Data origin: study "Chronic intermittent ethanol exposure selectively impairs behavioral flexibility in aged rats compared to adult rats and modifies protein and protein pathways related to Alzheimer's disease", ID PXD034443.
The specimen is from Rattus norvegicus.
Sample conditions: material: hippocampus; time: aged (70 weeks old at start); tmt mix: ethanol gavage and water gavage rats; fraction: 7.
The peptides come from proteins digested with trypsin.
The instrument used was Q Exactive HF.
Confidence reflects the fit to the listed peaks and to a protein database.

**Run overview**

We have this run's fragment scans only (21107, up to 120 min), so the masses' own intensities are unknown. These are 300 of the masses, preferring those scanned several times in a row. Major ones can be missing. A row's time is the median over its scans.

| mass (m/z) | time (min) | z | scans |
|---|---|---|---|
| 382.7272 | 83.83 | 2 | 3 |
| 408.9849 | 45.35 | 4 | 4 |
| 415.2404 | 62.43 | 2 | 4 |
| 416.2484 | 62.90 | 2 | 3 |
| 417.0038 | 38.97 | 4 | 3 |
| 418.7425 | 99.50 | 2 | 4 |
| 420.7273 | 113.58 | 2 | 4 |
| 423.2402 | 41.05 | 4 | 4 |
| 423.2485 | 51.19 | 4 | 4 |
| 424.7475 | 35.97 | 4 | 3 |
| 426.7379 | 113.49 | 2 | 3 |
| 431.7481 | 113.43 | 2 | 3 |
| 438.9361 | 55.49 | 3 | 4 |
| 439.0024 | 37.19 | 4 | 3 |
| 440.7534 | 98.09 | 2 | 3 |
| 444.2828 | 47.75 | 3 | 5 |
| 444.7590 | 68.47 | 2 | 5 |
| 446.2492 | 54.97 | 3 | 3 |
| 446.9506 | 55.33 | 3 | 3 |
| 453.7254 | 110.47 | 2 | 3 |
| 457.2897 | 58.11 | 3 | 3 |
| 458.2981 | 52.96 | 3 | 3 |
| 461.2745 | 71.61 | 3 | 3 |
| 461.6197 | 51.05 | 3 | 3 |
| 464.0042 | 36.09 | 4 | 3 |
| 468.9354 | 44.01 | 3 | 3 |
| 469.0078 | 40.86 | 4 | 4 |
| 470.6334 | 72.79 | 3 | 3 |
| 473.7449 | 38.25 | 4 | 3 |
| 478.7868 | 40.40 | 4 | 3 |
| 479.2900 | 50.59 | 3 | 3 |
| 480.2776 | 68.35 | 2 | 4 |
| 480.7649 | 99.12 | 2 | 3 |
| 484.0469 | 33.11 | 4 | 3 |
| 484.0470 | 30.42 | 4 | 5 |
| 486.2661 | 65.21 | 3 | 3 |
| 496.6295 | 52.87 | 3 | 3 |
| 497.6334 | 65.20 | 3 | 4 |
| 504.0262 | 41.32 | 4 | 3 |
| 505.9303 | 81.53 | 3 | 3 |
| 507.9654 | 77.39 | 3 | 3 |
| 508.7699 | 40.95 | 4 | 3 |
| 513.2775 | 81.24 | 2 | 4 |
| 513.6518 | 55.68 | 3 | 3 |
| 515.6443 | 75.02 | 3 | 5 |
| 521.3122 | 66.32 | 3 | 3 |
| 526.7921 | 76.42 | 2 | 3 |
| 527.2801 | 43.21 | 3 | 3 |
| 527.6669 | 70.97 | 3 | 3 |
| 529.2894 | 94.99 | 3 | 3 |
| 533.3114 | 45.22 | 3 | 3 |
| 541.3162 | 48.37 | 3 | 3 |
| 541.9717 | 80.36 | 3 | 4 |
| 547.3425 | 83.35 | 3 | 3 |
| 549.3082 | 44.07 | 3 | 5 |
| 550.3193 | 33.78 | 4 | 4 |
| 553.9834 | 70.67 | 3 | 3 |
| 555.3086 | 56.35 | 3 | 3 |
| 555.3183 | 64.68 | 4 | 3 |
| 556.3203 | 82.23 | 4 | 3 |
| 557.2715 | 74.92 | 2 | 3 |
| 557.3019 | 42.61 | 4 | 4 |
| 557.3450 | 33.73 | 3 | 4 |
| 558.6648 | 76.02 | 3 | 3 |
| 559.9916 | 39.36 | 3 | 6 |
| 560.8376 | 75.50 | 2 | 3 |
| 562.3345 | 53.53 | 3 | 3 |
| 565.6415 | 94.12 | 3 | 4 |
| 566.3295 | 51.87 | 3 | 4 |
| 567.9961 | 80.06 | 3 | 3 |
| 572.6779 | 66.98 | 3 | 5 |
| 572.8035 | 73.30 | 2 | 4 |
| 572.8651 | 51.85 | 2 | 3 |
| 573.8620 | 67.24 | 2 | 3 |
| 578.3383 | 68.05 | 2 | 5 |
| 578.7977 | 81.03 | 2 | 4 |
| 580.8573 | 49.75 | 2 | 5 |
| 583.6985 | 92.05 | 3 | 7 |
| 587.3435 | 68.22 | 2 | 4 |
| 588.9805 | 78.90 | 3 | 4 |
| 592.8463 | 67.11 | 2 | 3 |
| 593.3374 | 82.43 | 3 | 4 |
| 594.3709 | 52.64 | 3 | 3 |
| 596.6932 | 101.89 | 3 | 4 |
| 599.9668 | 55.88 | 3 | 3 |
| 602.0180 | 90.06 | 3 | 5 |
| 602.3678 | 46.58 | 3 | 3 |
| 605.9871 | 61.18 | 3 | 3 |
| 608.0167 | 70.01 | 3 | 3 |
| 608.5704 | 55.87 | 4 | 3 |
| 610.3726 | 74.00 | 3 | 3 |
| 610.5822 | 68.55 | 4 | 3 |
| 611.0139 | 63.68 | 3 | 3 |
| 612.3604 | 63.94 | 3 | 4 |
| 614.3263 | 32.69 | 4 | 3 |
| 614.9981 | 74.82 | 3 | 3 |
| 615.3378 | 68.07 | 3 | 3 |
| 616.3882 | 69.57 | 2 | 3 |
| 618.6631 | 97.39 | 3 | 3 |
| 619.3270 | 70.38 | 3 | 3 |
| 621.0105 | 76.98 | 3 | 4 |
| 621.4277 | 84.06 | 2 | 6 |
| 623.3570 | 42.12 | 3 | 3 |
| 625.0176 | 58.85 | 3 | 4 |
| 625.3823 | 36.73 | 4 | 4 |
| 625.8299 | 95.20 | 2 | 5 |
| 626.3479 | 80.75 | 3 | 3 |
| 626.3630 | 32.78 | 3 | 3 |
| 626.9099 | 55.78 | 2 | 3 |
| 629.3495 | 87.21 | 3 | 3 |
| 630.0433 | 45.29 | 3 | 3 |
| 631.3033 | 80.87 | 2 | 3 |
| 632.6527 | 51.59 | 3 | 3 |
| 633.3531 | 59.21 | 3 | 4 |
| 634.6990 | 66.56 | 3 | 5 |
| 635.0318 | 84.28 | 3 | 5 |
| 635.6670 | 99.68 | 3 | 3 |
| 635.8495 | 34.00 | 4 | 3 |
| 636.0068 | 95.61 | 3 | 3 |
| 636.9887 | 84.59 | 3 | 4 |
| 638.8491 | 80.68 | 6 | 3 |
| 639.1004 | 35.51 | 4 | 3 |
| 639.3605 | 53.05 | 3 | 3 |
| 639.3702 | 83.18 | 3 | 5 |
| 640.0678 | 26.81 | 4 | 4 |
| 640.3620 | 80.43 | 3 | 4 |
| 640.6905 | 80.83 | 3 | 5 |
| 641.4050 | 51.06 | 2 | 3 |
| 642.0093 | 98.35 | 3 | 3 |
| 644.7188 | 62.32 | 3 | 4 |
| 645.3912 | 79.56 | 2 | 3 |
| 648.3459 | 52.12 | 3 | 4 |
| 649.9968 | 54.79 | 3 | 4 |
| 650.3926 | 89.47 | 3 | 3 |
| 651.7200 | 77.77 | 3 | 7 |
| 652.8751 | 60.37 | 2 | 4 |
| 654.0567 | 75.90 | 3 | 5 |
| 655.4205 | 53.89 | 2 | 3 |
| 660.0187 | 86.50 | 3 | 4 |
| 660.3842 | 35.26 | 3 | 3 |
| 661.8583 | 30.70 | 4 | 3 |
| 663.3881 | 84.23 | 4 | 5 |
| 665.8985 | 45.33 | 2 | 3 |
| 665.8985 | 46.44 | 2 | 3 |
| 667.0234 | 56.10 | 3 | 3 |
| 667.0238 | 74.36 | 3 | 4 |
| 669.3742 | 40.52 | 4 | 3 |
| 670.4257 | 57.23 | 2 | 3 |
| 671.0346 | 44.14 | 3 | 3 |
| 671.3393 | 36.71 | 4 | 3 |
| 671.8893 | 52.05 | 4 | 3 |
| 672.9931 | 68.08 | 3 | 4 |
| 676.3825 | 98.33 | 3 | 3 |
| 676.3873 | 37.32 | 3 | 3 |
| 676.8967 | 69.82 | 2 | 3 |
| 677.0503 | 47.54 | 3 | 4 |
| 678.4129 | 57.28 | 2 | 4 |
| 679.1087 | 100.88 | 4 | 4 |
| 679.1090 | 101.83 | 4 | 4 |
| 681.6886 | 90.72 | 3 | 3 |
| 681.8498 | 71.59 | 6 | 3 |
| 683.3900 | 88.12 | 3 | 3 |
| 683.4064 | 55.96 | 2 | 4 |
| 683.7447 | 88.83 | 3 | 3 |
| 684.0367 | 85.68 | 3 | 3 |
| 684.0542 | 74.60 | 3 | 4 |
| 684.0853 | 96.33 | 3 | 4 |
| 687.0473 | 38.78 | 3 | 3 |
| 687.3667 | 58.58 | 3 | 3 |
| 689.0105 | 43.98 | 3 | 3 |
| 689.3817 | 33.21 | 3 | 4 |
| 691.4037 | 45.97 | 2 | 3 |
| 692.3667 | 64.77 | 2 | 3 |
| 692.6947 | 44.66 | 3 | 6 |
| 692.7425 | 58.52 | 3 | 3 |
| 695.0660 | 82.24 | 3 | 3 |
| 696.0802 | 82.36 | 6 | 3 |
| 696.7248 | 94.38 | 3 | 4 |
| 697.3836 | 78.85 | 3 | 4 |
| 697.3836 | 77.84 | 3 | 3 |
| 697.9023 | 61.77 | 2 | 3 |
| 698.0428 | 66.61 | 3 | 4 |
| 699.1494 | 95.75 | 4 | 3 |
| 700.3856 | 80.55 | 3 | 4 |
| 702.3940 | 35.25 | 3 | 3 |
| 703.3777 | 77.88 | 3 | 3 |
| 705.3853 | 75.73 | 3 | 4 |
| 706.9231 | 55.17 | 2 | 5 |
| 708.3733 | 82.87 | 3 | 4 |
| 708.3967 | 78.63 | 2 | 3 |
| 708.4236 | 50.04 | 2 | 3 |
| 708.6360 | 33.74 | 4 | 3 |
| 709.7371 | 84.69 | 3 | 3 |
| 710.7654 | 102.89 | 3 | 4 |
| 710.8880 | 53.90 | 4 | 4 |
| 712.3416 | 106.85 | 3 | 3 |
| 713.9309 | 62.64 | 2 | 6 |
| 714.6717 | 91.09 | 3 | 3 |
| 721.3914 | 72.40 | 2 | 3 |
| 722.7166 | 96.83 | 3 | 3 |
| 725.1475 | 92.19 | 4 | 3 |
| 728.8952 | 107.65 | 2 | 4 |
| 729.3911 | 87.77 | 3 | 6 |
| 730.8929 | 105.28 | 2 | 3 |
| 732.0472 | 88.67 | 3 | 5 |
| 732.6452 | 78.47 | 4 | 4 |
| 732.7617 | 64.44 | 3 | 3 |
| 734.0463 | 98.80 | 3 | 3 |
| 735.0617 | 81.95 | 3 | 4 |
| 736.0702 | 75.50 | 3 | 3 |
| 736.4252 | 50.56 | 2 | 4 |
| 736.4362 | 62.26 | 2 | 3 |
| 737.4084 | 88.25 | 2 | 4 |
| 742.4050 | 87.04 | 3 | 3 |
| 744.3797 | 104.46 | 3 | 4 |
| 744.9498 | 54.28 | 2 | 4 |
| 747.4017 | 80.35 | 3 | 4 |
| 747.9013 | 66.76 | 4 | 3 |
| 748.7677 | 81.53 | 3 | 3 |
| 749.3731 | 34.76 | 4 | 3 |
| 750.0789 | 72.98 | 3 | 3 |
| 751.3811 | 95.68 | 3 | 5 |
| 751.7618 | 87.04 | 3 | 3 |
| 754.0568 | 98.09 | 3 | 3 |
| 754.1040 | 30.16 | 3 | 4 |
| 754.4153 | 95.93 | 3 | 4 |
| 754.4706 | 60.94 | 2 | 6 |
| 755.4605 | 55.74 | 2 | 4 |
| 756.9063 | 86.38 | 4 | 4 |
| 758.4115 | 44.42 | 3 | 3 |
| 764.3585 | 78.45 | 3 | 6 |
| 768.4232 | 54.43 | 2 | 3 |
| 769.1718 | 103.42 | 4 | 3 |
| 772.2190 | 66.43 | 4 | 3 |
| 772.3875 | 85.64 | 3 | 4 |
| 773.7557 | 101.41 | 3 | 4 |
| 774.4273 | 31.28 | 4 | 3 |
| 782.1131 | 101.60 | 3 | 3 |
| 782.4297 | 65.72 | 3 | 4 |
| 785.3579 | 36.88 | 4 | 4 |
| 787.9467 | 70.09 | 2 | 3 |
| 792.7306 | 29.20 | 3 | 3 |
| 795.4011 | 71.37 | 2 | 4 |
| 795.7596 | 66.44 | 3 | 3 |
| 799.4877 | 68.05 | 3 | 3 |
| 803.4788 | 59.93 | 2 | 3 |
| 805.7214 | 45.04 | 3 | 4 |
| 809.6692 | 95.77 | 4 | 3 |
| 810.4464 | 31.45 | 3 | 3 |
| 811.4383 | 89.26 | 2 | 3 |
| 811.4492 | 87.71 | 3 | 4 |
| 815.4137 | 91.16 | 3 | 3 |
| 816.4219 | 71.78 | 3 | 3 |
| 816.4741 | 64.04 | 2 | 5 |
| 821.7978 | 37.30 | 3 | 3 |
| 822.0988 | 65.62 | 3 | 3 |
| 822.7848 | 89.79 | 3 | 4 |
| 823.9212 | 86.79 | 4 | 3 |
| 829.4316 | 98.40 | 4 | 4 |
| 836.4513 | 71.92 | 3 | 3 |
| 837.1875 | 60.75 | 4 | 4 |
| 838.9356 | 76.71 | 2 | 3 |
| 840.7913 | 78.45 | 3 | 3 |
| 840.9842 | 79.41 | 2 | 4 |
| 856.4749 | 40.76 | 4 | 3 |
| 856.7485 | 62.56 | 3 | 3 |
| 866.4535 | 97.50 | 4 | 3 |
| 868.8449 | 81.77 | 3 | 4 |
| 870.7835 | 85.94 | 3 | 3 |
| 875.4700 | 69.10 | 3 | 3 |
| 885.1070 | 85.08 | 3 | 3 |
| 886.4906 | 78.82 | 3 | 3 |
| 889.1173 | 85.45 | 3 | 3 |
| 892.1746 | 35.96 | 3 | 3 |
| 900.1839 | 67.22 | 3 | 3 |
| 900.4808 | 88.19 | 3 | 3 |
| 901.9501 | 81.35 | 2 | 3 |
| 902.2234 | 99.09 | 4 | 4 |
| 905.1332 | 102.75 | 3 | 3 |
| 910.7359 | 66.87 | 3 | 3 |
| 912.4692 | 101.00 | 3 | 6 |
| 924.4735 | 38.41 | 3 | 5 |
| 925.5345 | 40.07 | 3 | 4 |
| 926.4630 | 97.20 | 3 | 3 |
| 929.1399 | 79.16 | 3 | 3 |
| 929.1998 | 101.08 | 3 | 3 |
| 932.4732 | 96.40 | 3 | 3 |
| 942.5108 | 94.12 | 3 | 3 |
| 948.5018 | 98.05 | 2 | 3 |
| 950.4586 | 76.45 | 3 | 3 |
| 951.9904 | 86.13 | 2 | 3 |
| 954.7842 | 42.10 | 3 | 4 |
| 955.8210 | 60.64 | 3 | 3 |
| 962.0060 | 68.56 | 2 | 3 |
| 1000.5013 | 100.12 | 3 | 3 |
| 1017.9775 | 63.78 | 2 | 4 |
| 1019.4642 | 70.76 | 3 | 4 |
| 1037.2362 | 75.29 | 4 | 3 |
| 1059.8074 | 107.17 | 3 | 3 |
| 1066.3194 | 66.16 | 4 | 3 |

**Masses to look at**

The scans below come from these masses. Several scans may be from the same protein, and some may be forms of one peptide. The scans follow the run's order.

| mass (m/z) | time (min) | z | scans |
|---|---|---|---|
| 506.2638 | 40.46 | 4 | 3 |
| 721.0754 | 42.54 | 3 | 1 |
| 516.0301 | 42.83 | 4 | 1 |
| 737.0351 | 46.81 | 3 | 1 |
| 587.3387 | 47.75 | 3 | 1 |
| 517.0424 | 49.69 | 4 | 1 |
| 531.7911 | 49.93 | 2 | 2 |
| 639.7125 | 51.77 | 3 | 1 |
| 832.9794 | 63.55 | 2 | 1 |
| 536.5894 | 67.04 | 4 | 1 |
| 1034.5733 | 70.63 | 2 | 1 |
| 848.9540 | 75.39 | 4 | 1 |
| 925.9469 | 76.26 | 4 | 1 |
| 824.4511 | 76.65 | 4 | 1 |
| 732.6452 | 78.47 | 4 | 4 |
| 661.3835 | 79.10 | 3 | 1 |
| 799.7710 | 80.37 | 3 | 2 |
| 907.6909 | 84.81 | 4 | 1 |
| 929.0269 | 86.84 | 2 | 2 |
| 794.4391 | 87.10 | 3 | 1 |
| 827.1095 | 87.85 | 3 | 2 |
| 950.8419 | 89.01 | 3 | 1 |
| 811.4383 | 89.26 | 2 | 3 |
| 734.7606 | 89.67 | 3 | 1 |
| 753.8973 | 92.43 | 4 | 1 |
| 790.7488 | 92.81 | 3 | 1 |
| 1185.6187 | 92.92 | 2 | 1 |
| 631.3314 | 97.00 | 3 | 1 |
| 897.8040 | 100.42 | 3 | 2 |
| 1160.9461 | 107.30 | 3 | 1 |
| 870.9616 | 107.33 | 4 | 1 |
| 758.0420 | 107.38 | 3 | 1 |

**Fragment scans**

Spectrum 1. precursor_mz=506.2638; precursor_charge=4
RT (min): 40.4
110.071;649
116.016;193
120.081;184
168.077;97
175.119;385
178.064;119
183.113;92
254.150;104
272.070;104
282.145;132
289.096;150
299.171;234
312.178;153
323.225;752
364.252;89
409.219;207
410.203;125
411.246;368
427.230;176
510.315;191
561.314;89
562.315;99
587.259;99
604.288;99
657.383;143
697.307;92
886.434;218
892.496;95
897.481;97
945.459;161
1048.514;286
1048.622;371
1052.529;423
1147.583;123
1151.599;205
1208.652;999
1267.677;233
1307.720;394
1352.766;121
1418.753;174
Matches:
#1 (tmtpro)-QGLQC(cam)QVC(cam)SFVVHR, 90%
Source protein: Protein kinase C gamma type (Prkcg, P63319)
Identified fragments:
110.071 → imm H
120.081 → imm F
175.119 → y1
299.171 → int(GLQ)
312.178 → y2
411.246 → y3
510.315 → y4
657.383 → y5
886.434 → y7-H2O

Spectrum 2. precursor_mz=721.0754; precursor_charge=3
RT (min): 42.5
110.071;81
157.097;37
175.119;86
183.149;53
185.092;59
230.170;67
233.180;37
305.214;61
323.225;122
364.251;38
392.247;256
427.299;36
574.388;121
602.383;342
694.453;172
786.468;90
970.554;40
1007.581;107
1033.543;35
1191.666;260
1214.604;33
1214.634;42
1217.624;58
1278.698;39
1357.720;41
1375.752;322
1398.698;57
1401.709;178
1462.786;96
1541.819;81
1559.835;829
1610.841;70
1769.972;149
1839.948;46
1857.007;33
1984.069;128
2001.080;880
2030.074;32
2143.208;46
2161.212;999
Matches:
#1 (tmtpro)-SPIPSPSPSPTDSK(tmtpro)R, 99%
Source protein: Protein kinase C gamma type (Prkcg, P63319)
Identified fragments:
157.097 → int(PS-CO)
175.119 → y1
185.092 → int(PS)
305.214 → intact tag
364.251 → a1
392.247 → b1
574.388 → a3
602.383 → b3
694.453 → y3
786.468 → b5
970.554 → b7
1007.581 → y6
1191.666 → y8
1278.698 → y9
1375.752 → y10
1462.786 → y11
1541.819 → y12-H2O
1559.835 → y12
1769.972 → y14
2161.212 → p

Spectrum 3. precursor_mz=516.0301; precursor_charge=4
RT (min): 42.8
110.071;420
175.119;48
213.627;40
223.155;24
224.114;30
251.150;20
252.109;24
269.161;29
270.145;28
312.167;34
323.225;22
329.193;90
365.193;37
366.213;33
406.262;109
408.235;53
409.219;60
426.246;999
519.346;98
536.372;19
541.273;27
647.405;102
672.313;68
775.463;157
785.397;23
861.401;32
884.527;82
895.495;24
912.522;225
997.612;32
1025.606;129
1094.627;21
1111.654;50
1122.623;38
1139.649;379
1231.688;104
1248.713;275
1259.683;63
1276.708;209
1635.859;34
Matches:
#1 (tmtpro)-TLQQHINHIMDPPGR, 99%
Source protein: Phosphatidate cytidylyltransferase, mitochondrial (Tamm41, D3ZKT0)
Identified fragments:
110.071 → imm H
175.119 → y1
213.627 → y4(2+)
223.155 → int(HI-CO)
224.114 → int(NH-CO)
251.150 → int(HI)
252.109 → int(NH)
312.167 → y3-NH3
329.193 → y3
365.193 → int(HIN)
406.262 → b1
408.235 → y4-H2O
409.219 → y4-NH3
426.246 → y4
519.346 → b2
541.273 → y5
647.405 → b3
672.313 → y6
775.463 → b4
785.397 → y7
884.527 → a5
895.495 → b5-NH3
912.522 → b5
997.612 → a6
1025.606 → b6
1111.654 → a7
1122.623 → b7-NH3
1139.649 → b7
1248.713 → a8
1259.683 → b8-NH3
1276.708 → b8
1635.859 → b11

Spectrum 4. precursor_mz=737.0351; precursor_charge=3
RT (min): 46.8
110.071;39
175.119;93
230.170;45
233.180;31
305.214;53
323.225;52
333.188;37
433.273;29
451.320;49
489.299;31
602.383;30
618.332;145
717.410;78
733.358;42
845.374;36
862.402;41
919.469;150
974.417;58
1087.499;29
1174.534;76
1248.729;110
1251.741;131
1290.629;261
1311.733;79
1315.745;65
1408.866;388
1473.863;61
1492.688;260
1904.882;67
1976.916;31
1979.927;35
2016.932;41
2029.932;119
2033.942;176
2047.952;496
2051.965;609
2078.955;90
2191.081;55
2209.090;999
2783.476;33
Matches:
#1 (tmtpro)-PSLDSDVSLEEDRESAR, 99%
Source protein: Voltage-dependent L-type calcium channel subunit beta-3 (Cacnb3, P54287)
Identified fragments:
175.119 → y1
305.214 → intact tag
333.188 → y3
489.299 → b2
602.383 → b3
618.332 → y5
717.410 → b4
733.358 → y6
845.374 → y7-NH3
862.402 → y7
919.469 → b6
974.417 → y8-NH3
1087.499 → y9-NH3
1174.534 → y10-NH3
1290.629 → y11
1492.688 → y13
2209.090 → p

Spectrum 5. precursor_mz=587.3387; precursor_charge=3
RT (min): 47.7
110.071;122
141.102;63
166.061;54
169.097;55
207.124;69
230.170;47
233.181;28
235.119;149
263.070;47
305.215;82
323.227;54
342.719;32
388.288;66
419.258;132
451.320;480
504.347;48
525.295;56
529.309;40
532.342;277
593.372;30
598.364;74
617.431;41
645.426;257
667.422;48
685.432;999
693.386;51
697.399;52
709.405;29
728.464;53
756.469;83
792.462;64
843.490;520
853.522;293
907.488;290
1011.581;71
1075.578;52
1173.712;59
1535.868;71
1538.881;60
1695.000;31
Matches:
#1 (tmtpro)-NLLM(ox)DPAPHK(tmtpro), 99%
Source protein: Microtubule-associated protein 1S (Map1s, P0C5W1)
Identified fragments:
110.071 → imm H
141.102 → int(PA-CO)
169.097 → int(PA)
207.124 → int(PH-CO)
235.119 → int(PH)
263.070 → int(M(ox)D)
305.215 → intact tag
419.258 → b1
451.320 → y1
504.347 → a2
532.342 → b2
617.431 → a3
645.426 → b3
667.422 → y3-H2O
685.432 → y3
728.464 → b4-CH4SO
756.469 → y4
792.462 → b4
843.490 → b5-CH4SO
853.522 → y5
907.488 → b5
1011.581 → b7-CH4SO
1075.578 → b7

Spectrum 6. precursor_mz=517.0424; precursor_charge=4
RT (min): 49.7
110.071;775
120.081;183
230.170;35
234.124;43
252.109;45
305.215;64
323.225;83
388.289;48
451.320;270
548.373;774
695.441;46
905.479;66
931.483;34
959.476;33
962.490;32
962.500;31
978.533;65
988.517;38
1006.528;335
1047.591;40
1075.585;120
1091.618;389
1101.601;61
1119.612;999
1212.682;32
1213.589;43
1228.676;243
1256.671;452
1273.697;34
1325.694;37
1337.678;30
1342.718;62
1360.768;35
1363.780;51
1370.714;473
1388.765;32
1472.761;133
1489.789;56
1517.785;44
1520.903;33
Matches:
#1 (tmtpro)-REWETLHNFPK(tmtpro), 99%
Source protein: Calcium-activated potassium channel subunit alpha-1 (Kcnma1, Q62976)
Identified fragments:
110.071 → imm H
120.081 → imm F
252.109 → int(HN)
305.215 → intact tag
451.320 → y1
548.373 → y2
695.441 → y3
905.479 → b4
978.533 → a5
988.517 → b5-H2O
1006.528 → b5
1091.618 → a6
1101.601 → b6-H2O
1119.612 → b6
1228.676 → a7
1256.671 → b7
1342.718 → a8
1370.714 → b8
1489.789 → a9
1517.785 → b9

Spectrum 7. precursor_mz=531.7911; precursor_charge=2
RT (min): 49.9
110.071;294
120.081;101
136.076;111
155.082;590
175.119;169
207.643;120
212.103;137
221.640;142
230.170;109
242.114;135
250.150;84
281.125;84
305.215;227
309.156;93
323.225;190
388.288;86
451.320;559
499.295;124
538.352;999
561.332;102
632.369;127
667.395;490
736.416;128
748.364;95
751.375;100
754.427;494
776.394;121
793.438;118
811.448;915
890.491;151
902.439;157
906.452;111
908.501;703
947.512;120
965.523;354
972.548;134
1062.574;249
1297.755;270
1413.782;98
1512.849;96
Matches: unknown

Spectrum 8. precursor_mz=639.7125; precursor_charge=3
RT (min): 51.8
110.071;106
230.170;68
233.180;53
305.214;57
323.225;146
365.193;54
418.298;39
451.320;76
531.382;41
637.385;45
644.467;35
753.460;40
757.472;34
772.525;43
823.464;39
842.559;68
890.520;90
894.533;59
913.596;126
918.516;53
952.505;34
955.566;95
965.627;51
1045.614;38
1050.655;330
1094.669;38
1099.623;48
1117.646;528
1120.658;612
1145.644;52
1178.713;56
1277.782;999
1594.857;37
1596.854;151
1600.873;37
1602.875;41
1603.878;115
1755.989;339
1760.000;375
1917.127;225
Matches:
#1 (tmtpro)-LK(tmtpro)DEWGEK(tmtpro), 90%
Source protein: Cilia- and flagella-associated protein 298 (Cfap298, Q5U3Z0)
Identified fragments:
305.214 → intact tag
418.298 → b1
451.320 → y1
637.385 → y3
823.464 → y4
952.505 → y5
965.627 → b3
1094.669 → b4
1917.127 → p

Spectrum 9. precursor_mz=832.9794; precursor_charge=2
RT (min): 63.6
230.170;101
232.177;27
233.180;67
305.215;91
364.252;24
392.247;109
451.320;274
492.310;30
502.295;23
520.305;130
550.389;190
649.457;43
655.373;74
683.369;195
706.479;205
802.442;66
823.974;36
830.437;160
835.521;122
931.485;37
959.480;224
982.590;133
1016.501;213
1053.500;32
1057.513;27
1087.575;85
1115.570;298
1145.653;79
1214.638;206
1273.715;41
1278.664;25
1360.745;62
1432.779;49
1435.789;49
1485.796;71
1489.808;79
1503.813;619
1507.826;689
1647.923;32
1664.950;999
Matches:
#1 (tmtpro)-SQYFEGVVK(tmtpro), 99%
Source protein: Protein kinase AMP-activated non-catalytic subunit gamma 2 (Prkag2, A0A140UHX4)
Identified fragments:
305.215 → intact tag
364.252 → a1
392.247 → b1
451.320 → y1
492.310 → a2
502.295 → b2-H2O
520.305 → b2
550.389 → y2
649.457 → y3
655.373 → a3
683.369 → b3
706.479 → y4
802.442 → a4
823.974 → p-H2O(2+)
830.437 → b4
835.521 → y5
931.485 → a5
959.480 → b5
982.590 → y6
1016.501 → b6
1087.575 → a7
1115.570 → b7
1145.653 → y7
1214.638 → b8
1273.715 → y8
1664.950 → p

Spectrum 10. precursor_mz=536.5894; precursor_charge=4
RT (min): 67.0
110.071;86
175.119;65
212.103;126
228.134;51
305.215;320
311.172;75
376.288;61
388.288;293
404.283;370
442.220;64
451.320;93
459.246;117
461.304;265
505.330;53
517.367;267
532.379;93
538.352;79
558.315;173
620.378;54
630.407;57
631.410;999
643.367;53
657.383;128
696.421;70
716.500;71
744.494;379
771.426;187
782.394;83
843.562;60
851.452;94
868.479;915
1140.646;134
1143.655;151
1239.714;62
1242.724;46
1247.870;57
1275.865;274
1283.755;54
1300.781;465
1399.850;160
Matches:
#1 (tmtpro)-VLNIVK(tmtpro)PNVVHFR, 99%
Source protein: Phosphatidate cytidylyltransferase, mitochondrial (Tamm41, D3ZKT0)
Identified fragments:
110.071 → imm H
175.119 → y1
212.103 → int(PN)
228.134 → int(LN)
305.215 → intact tag
311.172 → int(PNV)
376.288 → a1
404.283 → b1
442.220 → y3-NH3
459.246 → y3
517.367 → b2
532.379 → int(VK(tmtpro))
558.315 → y4
631.410 → b3
657.383 → y5
716.500 → a4
744.494 → b4
771.426 → y6
843.562 → b5
851.452 → y7-NH3
868.479 → y7
1247.870 → a6
1275.865 → b6
1283.755 → y8-NH3
1300.781 → y8
1399.850 → y9

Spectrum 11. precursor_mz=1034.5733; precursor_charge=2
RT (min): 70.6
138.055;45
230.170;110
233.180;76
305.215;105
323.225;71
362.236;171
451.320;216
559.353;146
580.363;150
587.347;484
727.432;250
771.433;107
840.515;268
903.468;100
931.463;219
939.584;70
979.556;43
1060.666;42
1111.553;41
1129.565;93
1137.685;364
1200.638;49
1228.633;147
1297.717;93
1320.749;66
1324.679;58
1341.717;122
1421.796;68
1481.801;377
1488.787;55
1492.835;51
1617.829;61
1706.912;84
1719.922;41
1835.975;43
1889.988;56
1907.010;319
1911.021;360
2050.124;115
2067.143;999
Matches:
#1 (tmtpro)-GPQPSC(cam)PTVLFEK(tmtpro), 99%
Source protein: Microtubule-associated protein 1S (Map1s, P0C5W1)
Identified fragments:
305.215 → intact tag
362.236 → b1
451.320 → y1
559.353 → a3
580.363 → y2
587.347 → b3
727.432 → y3
771.433 → b5
840.515 → y4
903.468 → a6
931.463 → b6
939.584 → y5
1111.553 → b8-H2O
1129.565 → b8
1137.685 → y7
1200.638 → a9
1228.633 → b9
1297.717 → y8
1324.679 → b10-NH3
1341.717 → b10
1481.801 → y10
1488.787 → b11
1617.829 → b12
1706.912 → y12

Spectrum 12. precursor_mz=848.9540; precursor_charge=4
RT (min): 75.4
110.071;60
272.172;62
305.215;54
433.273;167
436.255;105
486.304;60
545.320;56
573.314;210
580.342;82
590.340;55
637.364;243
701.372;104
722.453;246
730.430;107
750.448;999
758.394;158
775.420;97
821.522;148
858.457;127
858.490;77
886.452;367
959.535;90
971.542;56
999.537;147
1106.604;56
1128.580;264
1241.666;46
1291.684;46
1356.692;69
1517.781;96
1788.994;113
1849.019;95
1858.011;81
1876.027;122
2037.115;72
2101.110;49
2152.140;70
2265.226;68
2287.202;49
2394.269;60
Matches:
#1 (tmtpro)-MHQGQLEIDK(tmtpro)SPEGQFTQLMTLPR, 99%
Source protein: Phosphatidate cytidylyltransferase, mitochondrial (Tamm41, D3ZKT0)
Identified fragments:
110.071 → imm H
272.172 → y2
305.215 → intact tag
436.255 → b1
486.304 → y4
545.320 → a2
573.314 → b2
701.372 → b3
730.430 → y6
758.394 → b4
858.457 → a5
858.490 → y7
886.452 → b5
959.535 → y8
971.542 → a6
999.537 → b6
1106.604 → y9
1128.580 → b7
1241.666 → b8
1291.684 → y11
1356.692 → b9
1517.781 → y13
1788.994 → b10
1858.011 → b11-H2O
1876.027 → b11
2037.115 → y15
2152.140 → y16
2265.226 → y17
2287.202 → b15
2394.269 → y18

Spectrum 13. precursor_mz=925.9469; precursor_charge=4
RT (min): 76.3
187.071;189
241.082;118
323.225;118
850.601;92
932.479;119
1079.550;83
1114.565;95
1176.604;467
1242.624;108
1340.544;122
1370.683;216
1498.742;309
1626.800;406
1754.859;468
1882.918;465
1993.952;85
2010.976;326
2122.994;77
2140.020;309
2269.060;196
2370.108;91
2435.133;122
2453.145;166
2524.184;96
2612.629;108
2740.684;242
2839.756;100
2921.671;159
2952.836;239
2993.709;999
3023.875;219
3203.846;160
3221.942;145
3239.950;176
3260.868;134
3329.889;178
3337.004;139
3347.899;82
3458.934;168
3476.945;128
Matches:
#1 (tmtpro)-AAC(cam)EQLHQQQQQQQEETTAATLLLQGEEEG, 90%
Source protein: Purine rich element binding protein A (Pura, A0A8I5YBE8)
Identified fragments:
187.071 → y2-H2O
1114.565 → b7
1242.624 → b8
1370.683 → b9
1498.742 → b10
1626.800 → b11
1754.859 → b12
1882.918 → b13
1993.952 → b14-NH3
2010.976 → b14
2122.994 → b15-NH3
2140.020 → b15
2269.060 → b16
2370.108 → b17
2453.145 → b18-H2O
2524.184 → b19-H2O

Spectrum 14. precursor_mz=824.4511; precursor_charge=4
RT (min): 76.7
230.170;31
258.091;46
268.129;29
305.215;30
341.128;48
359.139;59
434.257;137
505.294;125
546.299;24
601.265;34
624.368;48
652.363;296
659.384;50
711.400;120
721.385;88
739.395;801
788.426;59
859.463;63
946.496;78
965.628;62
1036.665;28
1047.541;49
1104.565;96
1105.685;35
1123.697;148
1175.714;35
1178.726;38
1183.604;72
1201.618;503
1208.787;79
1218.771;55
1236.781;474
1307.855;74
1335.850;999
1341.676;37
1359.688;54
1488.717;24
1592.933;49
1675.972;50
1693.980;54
Matches:
#1 (tmtpro)-LK(tmtpro)DASLVPC(cam)TLEGTPGTSAELNVGTR, 99%
Source protein: RELT-like protein 2 (Rell2, Q5FVJ4)
Identified fragments:
258.091 → int(PC(cam))
305.215 → intact tag
341.128 → int(PC(cam)T-H2O)
359.139 → int(PC(cam)T)
546.299 → y5
601.265 → int(PC(cam)TLE)
659.384 → y6
788.426 → y7
859.463 → y8
946.496 → y9
965.628 → b3
1036.665 → b4
1047.541 → y10
1104.565 → y11
1105.685 → b5-H2O
1123.697 → b5
1183.604 → y12-H2O
1201.618 → y12
1208.787 → a6
1218.771 → b6-H2O
1236.781 → b6
1307.855 → a7
1335.850 → b7
1341.676 → y14-H2O
1359.688 → y14
1488.717 → y15
1592.933 → b9
1675.972 → b10-H2O
1693.980 → b10

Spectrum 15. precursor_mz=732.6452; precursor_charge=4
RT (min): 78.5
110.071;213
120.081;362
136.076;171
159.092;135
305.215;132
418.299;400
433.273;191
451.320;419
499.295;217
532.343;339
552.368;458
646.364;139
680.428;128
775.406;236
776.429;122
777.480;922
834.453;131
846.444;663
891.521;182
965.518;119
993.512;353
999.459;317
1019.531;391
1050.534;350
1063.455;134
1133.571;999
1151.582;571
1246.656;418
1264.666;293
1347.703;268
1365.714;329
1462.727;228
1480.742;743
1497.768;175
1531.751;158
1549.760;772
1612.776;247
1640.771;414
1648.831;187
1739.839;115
Matches:
#1 (tmtpro)-GHFEAFGTLTDC(cam)VVVVNPQTK(tmtpro), 99%
Source protein: Heterogeneous nuclear ribonucleoprotein A0 (Hnrnpa0, A0ABK0LU98)
Identified fragments:
110.071 → imm H
120.081 → imm F
305.215 → intact tag
451.320 → y1
499.295 → b2
552.368 → y2
646.364 → b3
680.428 → y3
775.406 → b4
777.480 → y4
846.444 → b5
891.521 → y5
965.518 → a6
993.512 → b6
1050.534 → b7
1133.571 → b8-H2O
1151.582 → b8
1246.656 → b9-H2O
1264.666 → b9
1347.703 → b10-H2O
1365.714 → b10
1462.727 → b11-H2O
1480.742 → b11
1612.776 → a12
1640.771 → b12
1739.839 → b13

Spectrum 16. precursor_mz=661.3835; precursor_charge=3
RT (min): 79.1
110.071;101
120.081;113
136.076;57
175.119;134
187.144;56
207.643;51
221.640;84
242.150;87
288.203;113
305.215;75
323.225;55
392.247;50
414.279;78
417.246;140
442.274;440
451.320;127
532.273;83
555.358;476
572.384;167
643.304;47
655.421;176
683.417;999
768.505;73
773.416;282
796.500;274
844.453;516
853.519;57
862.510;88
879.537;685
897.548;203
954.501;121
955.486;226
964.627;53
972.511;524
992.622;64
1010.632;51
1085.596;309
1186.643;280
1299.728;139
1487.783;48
Matches:
#1 (tmtpro)-HLQLTIQALQDELR, 99%
Source protein: ERC protein 2 (Erc2, Q8K3M6)
Identified fragments:
110.071 → imm H
175.119 → y1
221.640 → b1(2+)
242.150 → int(LQ)
288.203 → y2
305.215 → intact tag
414.279 → a1
417.246 → y3
442.274 → b1
532.273 → y4
555.358 → b2
643.304 → y5-NH3
655.421 → a3
683.417 → b3
768.505 → a4
773.416 → y6
796.500 → b4
844.453 → y7
879.537 → b5-H2O
897.548 → b5
954.501 → y8-H2O
955.486 → y8-NH3
972.511 → y8
992.622 → b6-H2O
1010.632 → b6
1085.596 → y9
1186.643 → y10
1299.728 → y11

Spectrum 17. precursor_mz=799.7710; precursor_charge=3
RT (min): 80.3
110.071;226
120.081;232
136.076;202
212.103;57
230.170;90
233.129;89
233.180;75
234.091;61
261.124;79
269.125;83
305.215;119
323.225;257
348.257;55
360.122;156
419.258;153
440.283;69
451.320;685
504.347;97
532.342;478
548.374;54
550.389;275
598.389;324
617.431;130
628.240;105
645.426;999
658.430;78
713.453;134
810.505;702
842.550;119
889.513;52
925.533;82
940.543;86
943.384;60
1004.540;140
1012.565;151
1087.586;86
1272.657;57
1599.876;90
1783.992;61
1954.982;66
Matches:
#1 (tmtpro)-NLIPM(ox)DPNGLSDPYVK(tmtpro), 99%
Source protein: Protein kinase C gamma type (Prkcg, P63319) (or a close relative)
Identified fragments:
136.076 → imm Y
212.103 → int(PN)
233.129 → int(PY-CO)
261.124 → int(PY)
269.125 → int(PNG)
305.215 → intact tag
360.122 → int(PM(ox)D)
419.258 → b1
451.320 → y1
504.347 → a2
532.342 → b2
550.389 → y2
617.431 → a3
628.240 → int(PM(ox)DPNG)
645.426 → b3
713.453 → y3
810.505 → y4
889.513 → b5
925.533 → y5
940.543 → b6-CH4SO
1004.540 → b6
1012.565 → y6
1272.657 → b9

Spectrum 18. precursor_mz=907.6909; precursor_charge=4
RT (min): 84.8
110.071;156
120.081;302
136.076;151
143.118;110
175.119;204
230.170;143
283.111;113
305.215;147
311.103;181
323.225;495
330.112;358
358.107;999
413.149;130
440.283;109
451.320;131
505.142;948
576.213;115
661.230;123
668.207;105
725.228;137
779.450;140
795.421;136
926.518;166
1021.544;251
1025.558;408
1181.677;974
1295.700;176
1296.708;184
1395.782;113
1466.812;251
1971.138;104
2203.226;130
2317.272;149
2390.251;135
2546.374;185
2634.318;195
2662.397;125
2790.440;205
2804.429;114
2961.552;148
Matches: no peptide assigned

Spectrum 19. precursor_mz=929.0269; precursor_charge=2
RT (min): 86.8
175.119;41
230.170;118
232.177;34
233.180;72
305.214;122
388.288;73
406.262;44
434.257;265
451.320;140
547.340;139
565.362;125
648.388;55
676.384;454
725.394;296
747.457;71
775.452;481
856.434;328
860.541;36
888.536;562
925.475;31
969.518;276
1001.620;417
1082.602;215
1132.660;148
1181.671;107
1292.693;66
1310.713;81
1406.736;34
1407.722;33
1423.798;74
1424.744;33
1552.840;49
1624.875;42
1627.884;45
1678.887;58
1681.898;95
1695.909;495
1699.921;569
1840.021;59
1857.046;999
Matches:
#1 (tmtpro)-ELEVLLMC(cam)NK(tmtpro), 99%
Source protein: Large ribosomal subunit protein eL32 (Rpl32, P62912)
Identified fragments:
305.214 → intact tag
406.262 → a1
434.257 → b1
451.320 → y1
547.340 → b2
565.362 → y2
648.388 → a3
676.384 → b3
725.394 → y3
747.457 → a4
775.452 → b4
856.434 → y4
860.541 → a5
888.536 → b5
969.518 → y5
1001.620 → b6
1082.602 → y6
1132.660 → b7
1181.671 → y7
1292.693 → b8
1310.713 → y8
1406.736 → b9
1423.798 → y9
1857.046 → p

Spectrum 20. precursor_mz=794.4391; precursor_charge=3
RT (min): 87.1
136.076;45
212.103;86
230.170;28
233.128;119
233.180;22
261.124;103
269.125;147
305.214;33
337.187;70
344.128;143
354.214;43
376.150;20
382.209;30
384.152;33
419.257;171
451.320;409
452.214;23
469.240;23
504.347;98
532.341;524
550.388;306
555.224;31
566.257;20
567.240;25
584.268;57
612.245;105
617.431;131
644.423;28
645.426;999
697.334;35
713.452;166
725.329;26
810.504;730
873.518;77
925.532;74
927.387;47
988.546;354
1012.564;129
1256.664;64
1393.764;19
Compared with scan 17, the neutral mass is about 16.00 Da lighter. Recurring here: that scan's b2, b3, y1, y2, y3, y4, y5 and y6. Shifted by that mass: scan 17's b5 to 873.518, b6 to 988.546, b9 to 1256.664.
Matches:
#1 (tmtpro)-NLIPMDPNGLSDPYVK(tmtpro), 99%
Source protein: Protein kinase C gamma type (Prkcg, P63319) (or a close relative)
Identified fragments:
136.076 → imm Y
212.103 → int(PN)
233.128 → int(PY-CO)
261.124 → int(PY)
269.125 → int(PNG)
305.214 → intact tag
344.128 → int(PMD)
376.150 → int(DPY)
382.209 → int(PNGL)
384.152 → int(DPNG)
419.257 → b1
451.320 → y1
469.240 → int(PNGLS)
504.347 → a2
532.341 → b2
550.388 → y2
555.224 → int(PMDPN)
584.268 → int(PNGLSD)
612.245 → int(PMDPNG)
617.431 → a3
645.426 → b3
713.452 → y3
810.504 → y4
873.518 → b5
925.532 → y5
988.546 → b6
1012.564 → y6
1256.664 → b9
1393.764 → y10

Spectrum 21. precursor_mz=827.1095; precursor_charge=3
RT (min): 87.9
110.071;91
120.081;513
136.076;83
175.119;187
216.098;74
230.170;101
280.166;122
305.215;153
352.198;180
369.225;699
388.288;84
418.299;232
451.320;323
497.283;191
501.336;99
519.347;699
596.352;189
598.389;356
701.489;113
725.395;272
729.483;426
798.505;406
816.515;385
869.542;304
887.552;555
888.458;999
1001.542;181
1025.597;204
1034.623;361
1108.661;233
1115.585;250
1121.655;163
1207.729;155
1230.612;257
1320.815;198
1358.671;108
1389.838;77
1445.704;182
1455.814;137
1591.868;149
Matches:
#1 (tmtpro)-LTPISAFSQDNIYEVQPPR, 99%
Source protein: FIG4 phosphoinositide 5-phosphatase (Fig4, A6KTC8)
Identified fragments:
120.081 → imm F
136.076 → imm Y
175.119 → y1
216.098 → int(SQ)
305.215 → intact tag
352.198 → y3-NH3
369.225 → y3
418.299 → b1
497.283 → y4
501.336 → b2-H2O
519.347 → b2
596.352 → y5
598.389 → b3-H2O
701.489 → a4
725.395 → y6
729.483 → b4
798.505 → b5-H2O
816.515 → b5
869.542 → b6-H2O
887.552 → b6
888.458 → y7
1001.542 → y8
1034.623 → b7
1115.585 → y9
1121.655 → b8
1230.612 → y10
1358.671 → y11
1445.704 → y12
1591.868 → b12

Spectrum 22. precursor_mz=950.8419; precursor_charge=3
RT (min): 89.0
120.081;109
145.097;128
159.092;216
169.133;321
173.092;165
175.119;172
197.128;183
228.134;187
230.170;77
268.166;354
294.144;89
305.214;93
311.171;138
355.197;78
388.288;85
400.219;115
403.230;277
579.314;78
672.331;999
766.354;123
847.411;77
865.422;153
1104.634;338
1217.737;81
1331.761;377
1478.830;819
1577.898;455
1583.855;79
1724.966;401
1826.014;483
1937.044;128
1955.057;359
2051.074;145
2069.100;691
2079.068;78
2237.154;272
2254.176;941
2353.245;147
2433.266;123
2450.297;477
Matches:
#1 ATLNPVWNETFVFNLK(tmtpro)PGDVER, 99%
Source protein: Protein kinase C gamma type (Prkcg, P63319)
Identified fragments:
120.081 → imm F
145.097 → a2
159.092 → imm W
169.133 → int(PV-CO)
173.092 → b2
175.119 → y1
197.128 → int(PV)
228.134 → int(LN)
268.166 → b3-H2O
305.214 → intact tag
311.171 → int(NPV)
400.219 → b4
403.230 → y3
579.314 → b6-NH3
672.331 → y6
1104.634 → y7
1331.761 → y9
1478.830 → y10
1577.898 → y11
1724.966 → y12
1826.014 → y13
1937.044 → y14-H2O
1955.057 → y14
2051.074 → y15-H2O
2069.100 → y15
2237.154 → y16-H2O

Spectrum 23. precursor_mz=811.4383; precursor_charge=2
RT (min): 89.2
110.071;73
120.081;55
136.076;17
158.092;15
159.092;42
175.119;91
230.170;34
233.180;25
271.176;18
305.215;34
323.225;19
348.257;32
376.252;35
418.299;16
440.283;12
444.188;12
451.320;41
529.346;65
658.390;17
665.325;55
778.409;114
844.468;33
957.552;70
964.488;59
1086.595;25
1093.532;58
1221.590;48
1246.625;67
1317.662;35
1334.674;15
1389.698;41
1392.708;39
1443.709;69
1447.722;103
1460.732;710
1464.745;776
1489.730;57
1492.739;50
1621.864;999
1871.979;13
Matches:
#1 (tmtpro)-AC(cam)ELWEQILR, 99%
Source protein: Tetratricopeptide repeat protein 38 (Ttc38, D4ACL2)
Identified fragments:
158.092 → y1-NH3
159.092 → imm W
175.119 → y1
271.176 → y2-NH3
305.215 → intact tag
348.257 → a1
376.252 → b1
444.188 → int(WEQ)
529.346 → y4
658.390 → y5
665.325 → b3
778.409 → b4
844.468 → y6
957.552 → y7
964.488 → b5
1086.595 → y8
1093.532 → b6
1221.590 → b7
1246.625 → y9
1334.674 → b8
1621.864 → p

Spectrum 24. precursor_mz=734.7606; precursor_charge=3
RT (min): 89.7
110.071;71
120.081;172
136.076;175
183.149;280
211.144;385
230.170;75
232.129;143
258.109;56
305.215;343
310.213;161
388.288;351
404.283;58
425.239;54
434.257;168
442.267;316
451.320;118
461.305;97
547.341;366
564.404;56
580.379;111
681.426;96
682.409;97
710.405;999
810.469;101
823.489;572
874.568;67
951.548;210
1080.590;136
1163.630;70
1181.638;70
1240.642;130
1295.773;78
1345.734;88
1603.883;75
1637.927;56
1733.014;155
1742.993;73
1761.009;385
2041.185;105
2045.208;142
Matches:
#1 (tmtpro)-ELYLQETFK(tmtpro)PLVN, 99%
Source protein: Protein kinase AMP-activated non-catalytic subunit gamma 2 (Prkag2, A0A140UHX4)
Identified fragments:
120.081 → imm F
136.076 → imm Y
183.149 → int(PL-CO)
211.144 → int(PL)
232.129 → y2
258.109 → int(QE)
305.215 → intact tag
310.213 → int(PLV)
425.239 → y4-NH3
434.257 → b1
442.267 → y4
547.341 → b2
580.379 → int(FK(tmtpro))
681.426 → int(TFK(tmtpro))
682.409 → a3
710.405 → b3
810.469 → int(ETFK(tmtpro))
823.489 → b4
874.568 → y5
951.548 → b5
1080.590 → b6
1163.630 → b7-H2O
1181.638 → b7
1637.927 → y11-H2O
1733.014 → a9
1742.993 → b9-H2O
1761.009 → b9

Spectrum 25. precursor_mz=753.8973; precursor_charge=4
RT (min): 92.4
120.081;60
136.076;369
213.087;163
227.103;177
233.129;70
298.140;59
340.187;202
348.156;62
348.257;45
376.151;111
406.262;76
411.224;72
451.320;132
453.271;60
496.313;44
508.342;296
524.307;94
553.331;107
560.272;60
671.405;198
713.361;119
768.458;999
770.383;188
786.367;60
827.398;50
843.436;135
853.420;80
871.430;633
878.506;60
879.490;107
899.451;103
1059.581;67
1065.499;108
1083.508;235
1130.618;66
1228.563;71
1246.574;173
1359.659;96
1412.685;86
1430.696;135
Matches:
#1 (tmtpro)-TFC(cam)GTPDYIAPEIIAYQPYGK(tmtpro), 99%
Source protein: Protein kinase C gamma type (Prkcg, P63319) (or a close relative)
Identified fragments:
120.081 → imm F
136.076 → imm Y
213.087 → int(PD)
227.103 → int(PE)
298.140 → int(APE)
340.187 → int(PEI)
376.151 → int(PDY)
406.262 → b1
411.224 → int(IAPE)
451.320 → y1
453.271 → int(PEII)
508.342 → y2
524.307 → int(PEIIA)
553.331 → b2
560.272 → int(PDYIA)
671.405 → y3
713.361 → b3
768.458 → y4
770.383 → b4
843.436 → a5
853.420 → b5-H2O
871.430 → b5
879.490 → y5-NH3
1059.581 → y6
1065.499 → b7-H2O
1083.508 → b7
1130.618 → y7
1228.563 → b8-H2O
1246.574 → b8
1359.659 → b9
1412.685 → b10-H2O
1430.696 → b10

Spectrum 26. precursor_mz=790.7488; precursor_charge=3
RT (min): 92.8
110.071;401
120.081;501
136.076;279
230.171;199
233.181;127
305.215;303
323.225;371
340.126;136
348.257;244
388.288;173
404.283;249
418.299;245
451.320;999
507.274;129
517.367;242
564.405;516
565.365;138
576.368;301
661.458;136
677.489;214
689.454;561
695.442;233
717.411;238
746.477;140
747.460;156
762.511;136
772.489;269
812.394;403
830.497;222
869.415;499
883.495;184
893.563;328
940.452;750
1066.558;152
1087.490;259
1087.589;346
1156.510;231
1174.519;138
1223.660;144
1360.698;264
Matches:
#1 (tmtpro)-NDFMGAM(ox)SFGVSELLK(tmtpro), 99%
Source protein: Protein kinase C gamma type (Prkcg, P63319)
Identified fragments:
120.081 → imm F
305.215 → intact tag
451.320 → y1
564.405 → y2
677.489 → y3
812.394 → b4
869.415 → b5
893.563 → y5
940.452 → b6
1087.490 → b7
1156.510 → b8-H2O
1174.519 → b8

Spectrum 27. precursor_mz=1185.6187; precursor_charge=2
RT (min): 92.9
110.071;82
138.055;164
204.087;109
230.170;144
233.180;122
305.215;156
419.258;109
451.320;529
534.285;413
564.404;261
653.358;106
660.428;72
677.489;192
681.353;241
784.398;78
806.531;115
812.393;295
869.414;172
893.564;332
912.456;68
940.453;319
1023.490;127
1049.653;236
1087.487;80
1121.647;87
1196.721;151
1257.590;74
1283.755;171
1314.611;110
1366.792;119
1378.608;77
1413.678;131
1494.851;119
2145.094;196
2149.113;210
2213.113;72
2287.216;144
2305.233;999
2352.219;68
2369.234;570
Same neutral mass as scan 26, in a different charge state and at about the same time. Recurring here: scan 26's b4, b5, b6, b7, y1, y2, y3 and y5.
Matches:
#1 (tmtpro)-NDFMGAM(ox)SFGVSELLK(tmtpro), 99%
Source protein: Protein kinase C gamma type (Prkcg, P63319)
Identified fragments:
305.215 → intact tag
419.258 → b1
451.320 → y1
534.285 → b2
564.404 → y2
653.358 → a3
677.489 → y3
681.353 → b3
784.398 → a4
806.531 → y4
812.393 → b4
869.414 → b5
893.564 → y5
912.456 → a6
940.453 → b6
1023.490 → b7-CH4SO
1049.653 → y7
1087.487 → b7
1196.721 → y8
1257.590 → b9-CH4SO
1283.755 → y9
1314.611 → b10-CH4SO
1366.792 → y10-CH4SO
1378.608 → b10
1413.678 → b11-CH4SO
1494.851 → y12-CH4SO

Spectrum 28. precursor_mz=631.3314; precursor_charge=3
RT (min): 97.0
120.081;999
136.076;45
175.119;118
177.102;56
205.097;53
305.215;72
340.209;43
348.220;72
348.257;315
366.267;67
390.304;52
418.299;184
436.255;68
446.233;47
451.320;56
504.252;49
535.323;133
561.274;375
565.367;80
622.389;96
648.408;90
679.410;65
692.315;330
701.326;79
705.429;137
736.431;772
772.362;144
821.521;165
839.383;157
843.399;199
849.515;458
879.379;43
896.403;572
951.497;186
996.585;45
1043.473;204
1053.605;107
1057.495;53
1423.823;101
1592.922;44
Matches:
#1 (tmtpro)-IFGGGLFGFMGNQSR, 99%
Source protein: DnaJ homolog subfamily A member 2 (Dnaja2, O35824)
Identified fragments:
120.081 → imm F
175.119 → y1
177.102 → int(FG-CO)
205.097 → int(FG)
305.215 → intact tag
390.304 → a1
418.299 → b1
504.252 → y4
561.274 → y5
565.367 → b2
622.389 → b3
679.410 → b4
692.315 → y6
736.431 → b5
821.521 → a6
839.383 → y7
849.515 → b6
879.379 → y8-NH3
896.403 → y8
996.585 → b7
1043.473 → y9
1053.605 → b8

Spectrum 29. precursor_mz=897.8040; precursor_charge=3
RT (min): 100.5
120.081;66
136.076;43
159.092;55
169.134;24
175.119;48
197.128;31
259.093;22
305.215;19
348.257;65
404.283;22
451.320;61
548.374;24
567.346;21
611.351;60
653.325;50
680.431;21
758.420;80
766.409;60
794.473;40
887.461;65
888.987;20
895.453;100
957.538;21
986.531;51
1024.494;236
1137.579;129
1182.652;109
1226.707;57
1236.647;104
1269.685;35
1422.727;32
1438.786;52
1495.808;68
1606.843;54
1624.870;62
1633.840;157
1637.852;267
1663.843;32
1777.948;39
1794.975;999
Matches:
#1 (tmtpro)-STC(cam)LEELVWSPVVEFC(cam)K(tmtpro), 99%
Source protein: CD55 molecule (Cromer blood group) (Cd55, A0A8I5XWT0)
Identified fragments:
120.081 → imm F
159.092 → imm W
305.215 → intact tag
451.320 → y1
611.351 → y2
653.325 → b3
758.420 → y3
766.409 → b4
887.461 → y4
895.453 → b5
986.531 → y5
1024.494 → b6
1137.579 → b7
1182.652 → y7
1236.647 → b8
1269.685 → y8
1422.727 → b9

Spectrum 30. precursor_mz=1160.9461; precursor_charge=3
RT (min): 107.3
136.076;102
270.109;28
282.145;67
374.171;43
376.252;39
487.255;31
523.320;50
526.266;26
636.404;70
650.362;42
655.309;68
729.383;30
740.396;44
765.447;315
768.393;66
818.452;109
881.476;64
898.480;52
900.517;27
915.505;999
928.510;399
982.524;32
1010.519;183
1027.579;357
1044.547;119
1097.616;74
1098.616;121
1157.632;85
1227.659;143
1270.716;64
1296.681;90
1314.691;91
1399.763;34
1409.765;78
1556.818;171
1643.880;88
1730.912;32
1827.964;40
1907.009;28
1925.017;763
Matches:
#1 (tmtpro)-AFLEYVAESLEPPSPFELLEPPATGGFLR, 99%
Source protein: Microtubule-associated protein 1S (Map1s, P0C5W1)
Identified fragments:
136.076 → imm Y
282.145 → int(PPS)
374.171 → int(PFE)
376.252 → b1
487.255 → int(PFEL)
523.320 → b2
526.266 → int(PPSPF)
636.404 → b3
650.362 → y6
655.309 → int(PPSPFE)
729.383 → int(PFELLE)
765.447 → b4
818.452 → y8
898.480 → y9-NH3
900.517 → a5
915.505 → y9
928.510 → b5
1027.579 → b6
1044.547 → y10
1098.616 → b7
1157.632 → y11
1227.659 → b8
1270.716 → y12
1296.681 → b9-H2O
1314.691 → b9
1399.763 → y13
1409.765 → b10-H2O
1556.818 → b11
1643.880 → y15
1730.912 → y16
1827.964 → y17
1907.009 → y18-H2O
1925.017 → y18

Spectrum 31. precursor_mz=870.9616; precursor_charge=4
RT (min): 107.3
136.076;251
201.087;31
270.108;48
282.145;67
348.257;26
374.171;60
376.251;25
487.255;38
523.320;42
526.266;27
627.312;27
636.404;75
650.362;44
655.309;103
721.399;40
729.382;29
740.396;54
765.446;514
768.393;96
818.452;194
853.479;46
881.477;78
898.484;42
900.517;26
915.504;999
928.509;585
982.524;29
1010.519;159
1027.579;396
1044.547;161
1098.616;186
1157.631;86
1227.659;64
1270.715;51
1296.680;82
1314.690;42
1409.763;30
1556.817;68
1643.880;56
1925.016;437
The same neutral mass as scan 30, at another charge and at about the same time. The peaks in common include scan 30's y6, y8, y9, y10, y11, y12, y15 and y18.
Matches:
#1 (tmtpro)-AFLEYVAESLEPPSPFELLEPPATGGFLR, 99%
Source protein: Microtubule-associated protein 1S (Map1s, P0C5W1)
Identified fragments:
136.076 → imm Y
201.087 → int(AE)
282.145 → int(PPS)
348.257 → a1
374.171 → int(PFE)
376.251 → b1
487.255 → int(PFEL)
523.320 → b2
526.266 → int(PPSPF)
636.404 → b3
650.362 → y6
655.309 → int(PPSPFE)
721.399 → y7
729.382 → int(PFELLE)
765.446 → b4
818.452 → y8
898.484 → y9-NH3
900.517 → a5
915.504 → y9
928.509 → b5
1027.579 → b6
1044.547 → y10
1098.616 → b7
1157.631 → y11
1227.659 → b8
1270.715 → y12
1296.680 → b9-H2O
1314.690 → b9
1409.763 → b10-H2O
1556.817 → b11
1643.880 → y15
1925.016 → y18

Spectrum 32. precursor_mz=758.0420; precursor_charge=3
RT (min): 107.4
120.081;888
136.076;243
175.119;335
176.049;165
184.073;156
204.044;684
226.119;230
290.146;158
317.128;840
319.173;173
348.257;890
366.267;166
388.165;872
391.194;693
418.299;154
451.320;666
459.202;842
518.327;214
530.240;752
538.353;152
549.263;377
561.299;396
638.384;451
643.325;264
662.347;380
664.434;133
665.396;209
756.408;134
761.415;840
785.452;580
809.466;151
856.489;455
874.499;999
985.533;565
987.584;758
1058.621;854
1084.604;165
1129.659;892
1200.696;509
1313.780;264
Matches: no reliable match

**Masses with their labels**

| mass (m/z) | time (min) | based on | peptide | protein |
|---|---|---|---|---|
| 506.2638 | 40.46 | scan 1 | (tmtpro)-QGLQC(cam)QVC(cam)SFVVHR | Prkcg |
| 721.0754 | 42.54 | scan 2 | (tmtpro)-SPIPSPSPSPTDSK(tmtpro)R | Prkcg |
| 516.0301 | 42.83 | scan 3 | (tmtpro)-TLQQHINHIMDPPGR | Tamm41 |
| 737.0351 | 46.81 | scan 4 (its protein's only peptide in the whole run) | (tmtpro)-PSLDSDVSLEEDRESAR | Cacnb3 (rests on one peptide) |
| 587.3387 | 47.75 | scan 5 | (tmtpro)-NLLM(ox)DPAPHK(tmtpro) | Map1s |
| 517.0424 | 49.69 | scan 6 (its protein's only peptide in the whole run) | (tmtpro)-REWETLHNFPK(tmtpro) | Kcnma1 (rests on one peptide) |
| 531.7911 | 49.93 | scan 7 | unassigned | - |
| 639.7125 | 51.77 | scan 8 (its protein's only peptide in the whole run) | (tmtpro)-LK(tmtpro)DEWGEK(tmtpro) | Cfap298 (rests on one peptide) |
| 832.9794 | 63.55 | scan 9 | (tmtpro)-SQYFEGVVK(tmtpro) | Prkag2 |
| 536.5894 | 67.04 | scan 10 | (tmtpro)-VLNIVK(tmtpro)PNVVHFR | Tamm41 |
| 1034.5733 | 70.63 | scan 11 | (tmtpro)-GPQPSC(cam)PTVLFEK(tmtpro) | Map1s |
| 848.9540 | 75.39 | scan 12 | (tmtpro)-MHQGQLEIDK(tmtpro)SPEGQFTQLMTLPR | Tamm41 |
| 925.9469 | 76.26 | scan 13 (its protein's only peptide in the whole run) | (tmtpro)-AAC(cam)EQLHQQQQQQQEETTAATLLLQGEEEG | Pura (rests on one peptide) |
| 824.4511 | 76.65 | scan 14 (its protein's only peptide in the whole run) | (tmtpro)-LK(tmtpro)DASLVPC(cam)TLEGTPGTSAELNVGTR | Rell2 (rests on one peptide) |
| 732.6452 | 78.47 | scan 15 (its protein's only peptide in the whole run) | (tmtpro)-GHFEAFGTLTDC(cam)VVVVNPQTK(tmtpro) | Hnrnpa0 (rests on one peptide) |
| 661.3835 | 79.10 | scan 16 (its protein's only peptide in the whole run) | (tmtpro)-HLQLTIQALQDELR | Erc2 (rests on one peptide) |
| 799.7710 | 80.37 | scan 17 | (tmtpro)-NLIPM(ox)DPNGLSDPYVK(tmtpro) | Prkcg (or a close relative) |
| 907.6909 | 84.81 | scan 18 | unassigned | - |
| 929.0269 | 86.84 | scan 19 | (tmtpro)-ELEVLLMC(cam)NK(tmtpro) | Rpl32 |
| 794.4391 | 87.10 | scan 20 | (tmtpro)-NLIPMDPNGLSDPYVK(tmtpro) | Prkcg (or a close relative) |
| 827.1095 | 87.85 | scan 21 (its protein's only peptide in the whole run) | (tmtpro)-LTPISAFSQDNIYEVQPPR | Fig4 (rests on one peptide) |
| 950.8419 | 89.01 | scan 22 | ATLNPVWNETFVFNLK(tmtpro)PGDVER | Prkcg |
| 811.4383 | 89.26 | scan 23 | (tmtpro)-AC(cam)ELWEQILR | Ttc38 |
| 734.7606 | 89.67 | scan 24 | (tmtpro)-ELYLQETFK(tmtpro)PLVN | Prkag2 |
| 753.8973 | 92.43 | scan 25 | (tmtpro)-TFC(cam)GTPDYIAPEIIAYQPYGK(tmtpro) | Prkcg (or a close relative) |
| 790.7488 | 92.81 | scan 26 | (tmtpro)-NDFMGAM(ox)SFGVSELLK(tmtpro) | Prkcg |
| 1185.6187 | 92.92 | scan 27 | (tmtpro)-NDFMGAM(ox)SFGVSELLK(tmtpro) | Prkcg |
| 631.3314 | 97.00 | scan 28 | (tmtpro)-IFGGGLFGFMGNQSR | Dnaja2 |
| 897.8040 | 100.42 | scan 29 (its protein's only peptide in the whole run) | (tmtpro)-STC(cam)LEELVWSPVVEFC(cam)K(tmtpro) | Cd55 (rests on one peptide) |
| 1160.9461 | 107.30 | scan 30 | (tmtpro)-AFLEYVAESLEPPSPFELLEPPATGGFLR | Map1s |
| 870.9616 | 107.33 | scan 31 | (tmtpro)-AFLEYVAESLEPPSPFELLEPPATGGFLR | Map1s |
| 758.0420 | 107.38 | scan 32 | unassigned | - |

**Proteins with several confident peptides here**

- Scans 1, 2, 17, 20, 22, 25, 26 and 27: 6 peptides of Protein kinase C gamma type (Prkcg, P63319). These scans cover residues 62-75, 182-197, 217-238, 253-268, 322-336 and 514-534 of its 697 residues. 2 of the peptides could also come from a close relative.
- Scans 3, 10 and 12: 3 peptides of Phosphatidate cytidylyltransferase, mitochondrial (Tamm41, D3ZKT0). These scans cover residues 201-213 and 230-268 of its 337 residues.
- Scans 5, 11, 30 and 31: 3 peptides of Microtubule-associated protein 1S (Map1s, P0C5W1). These scans cover residues 107-116, 202-230 and 368-380 of its 972 residues.
- Scans 9 and 24: 2 peptides of Protein kinase AMP-activated non-catalytic subunit gamma 2 (Prkag2, A0A140UHX4). These scans cover residues 349-361 and 500-508 of its 567 residues.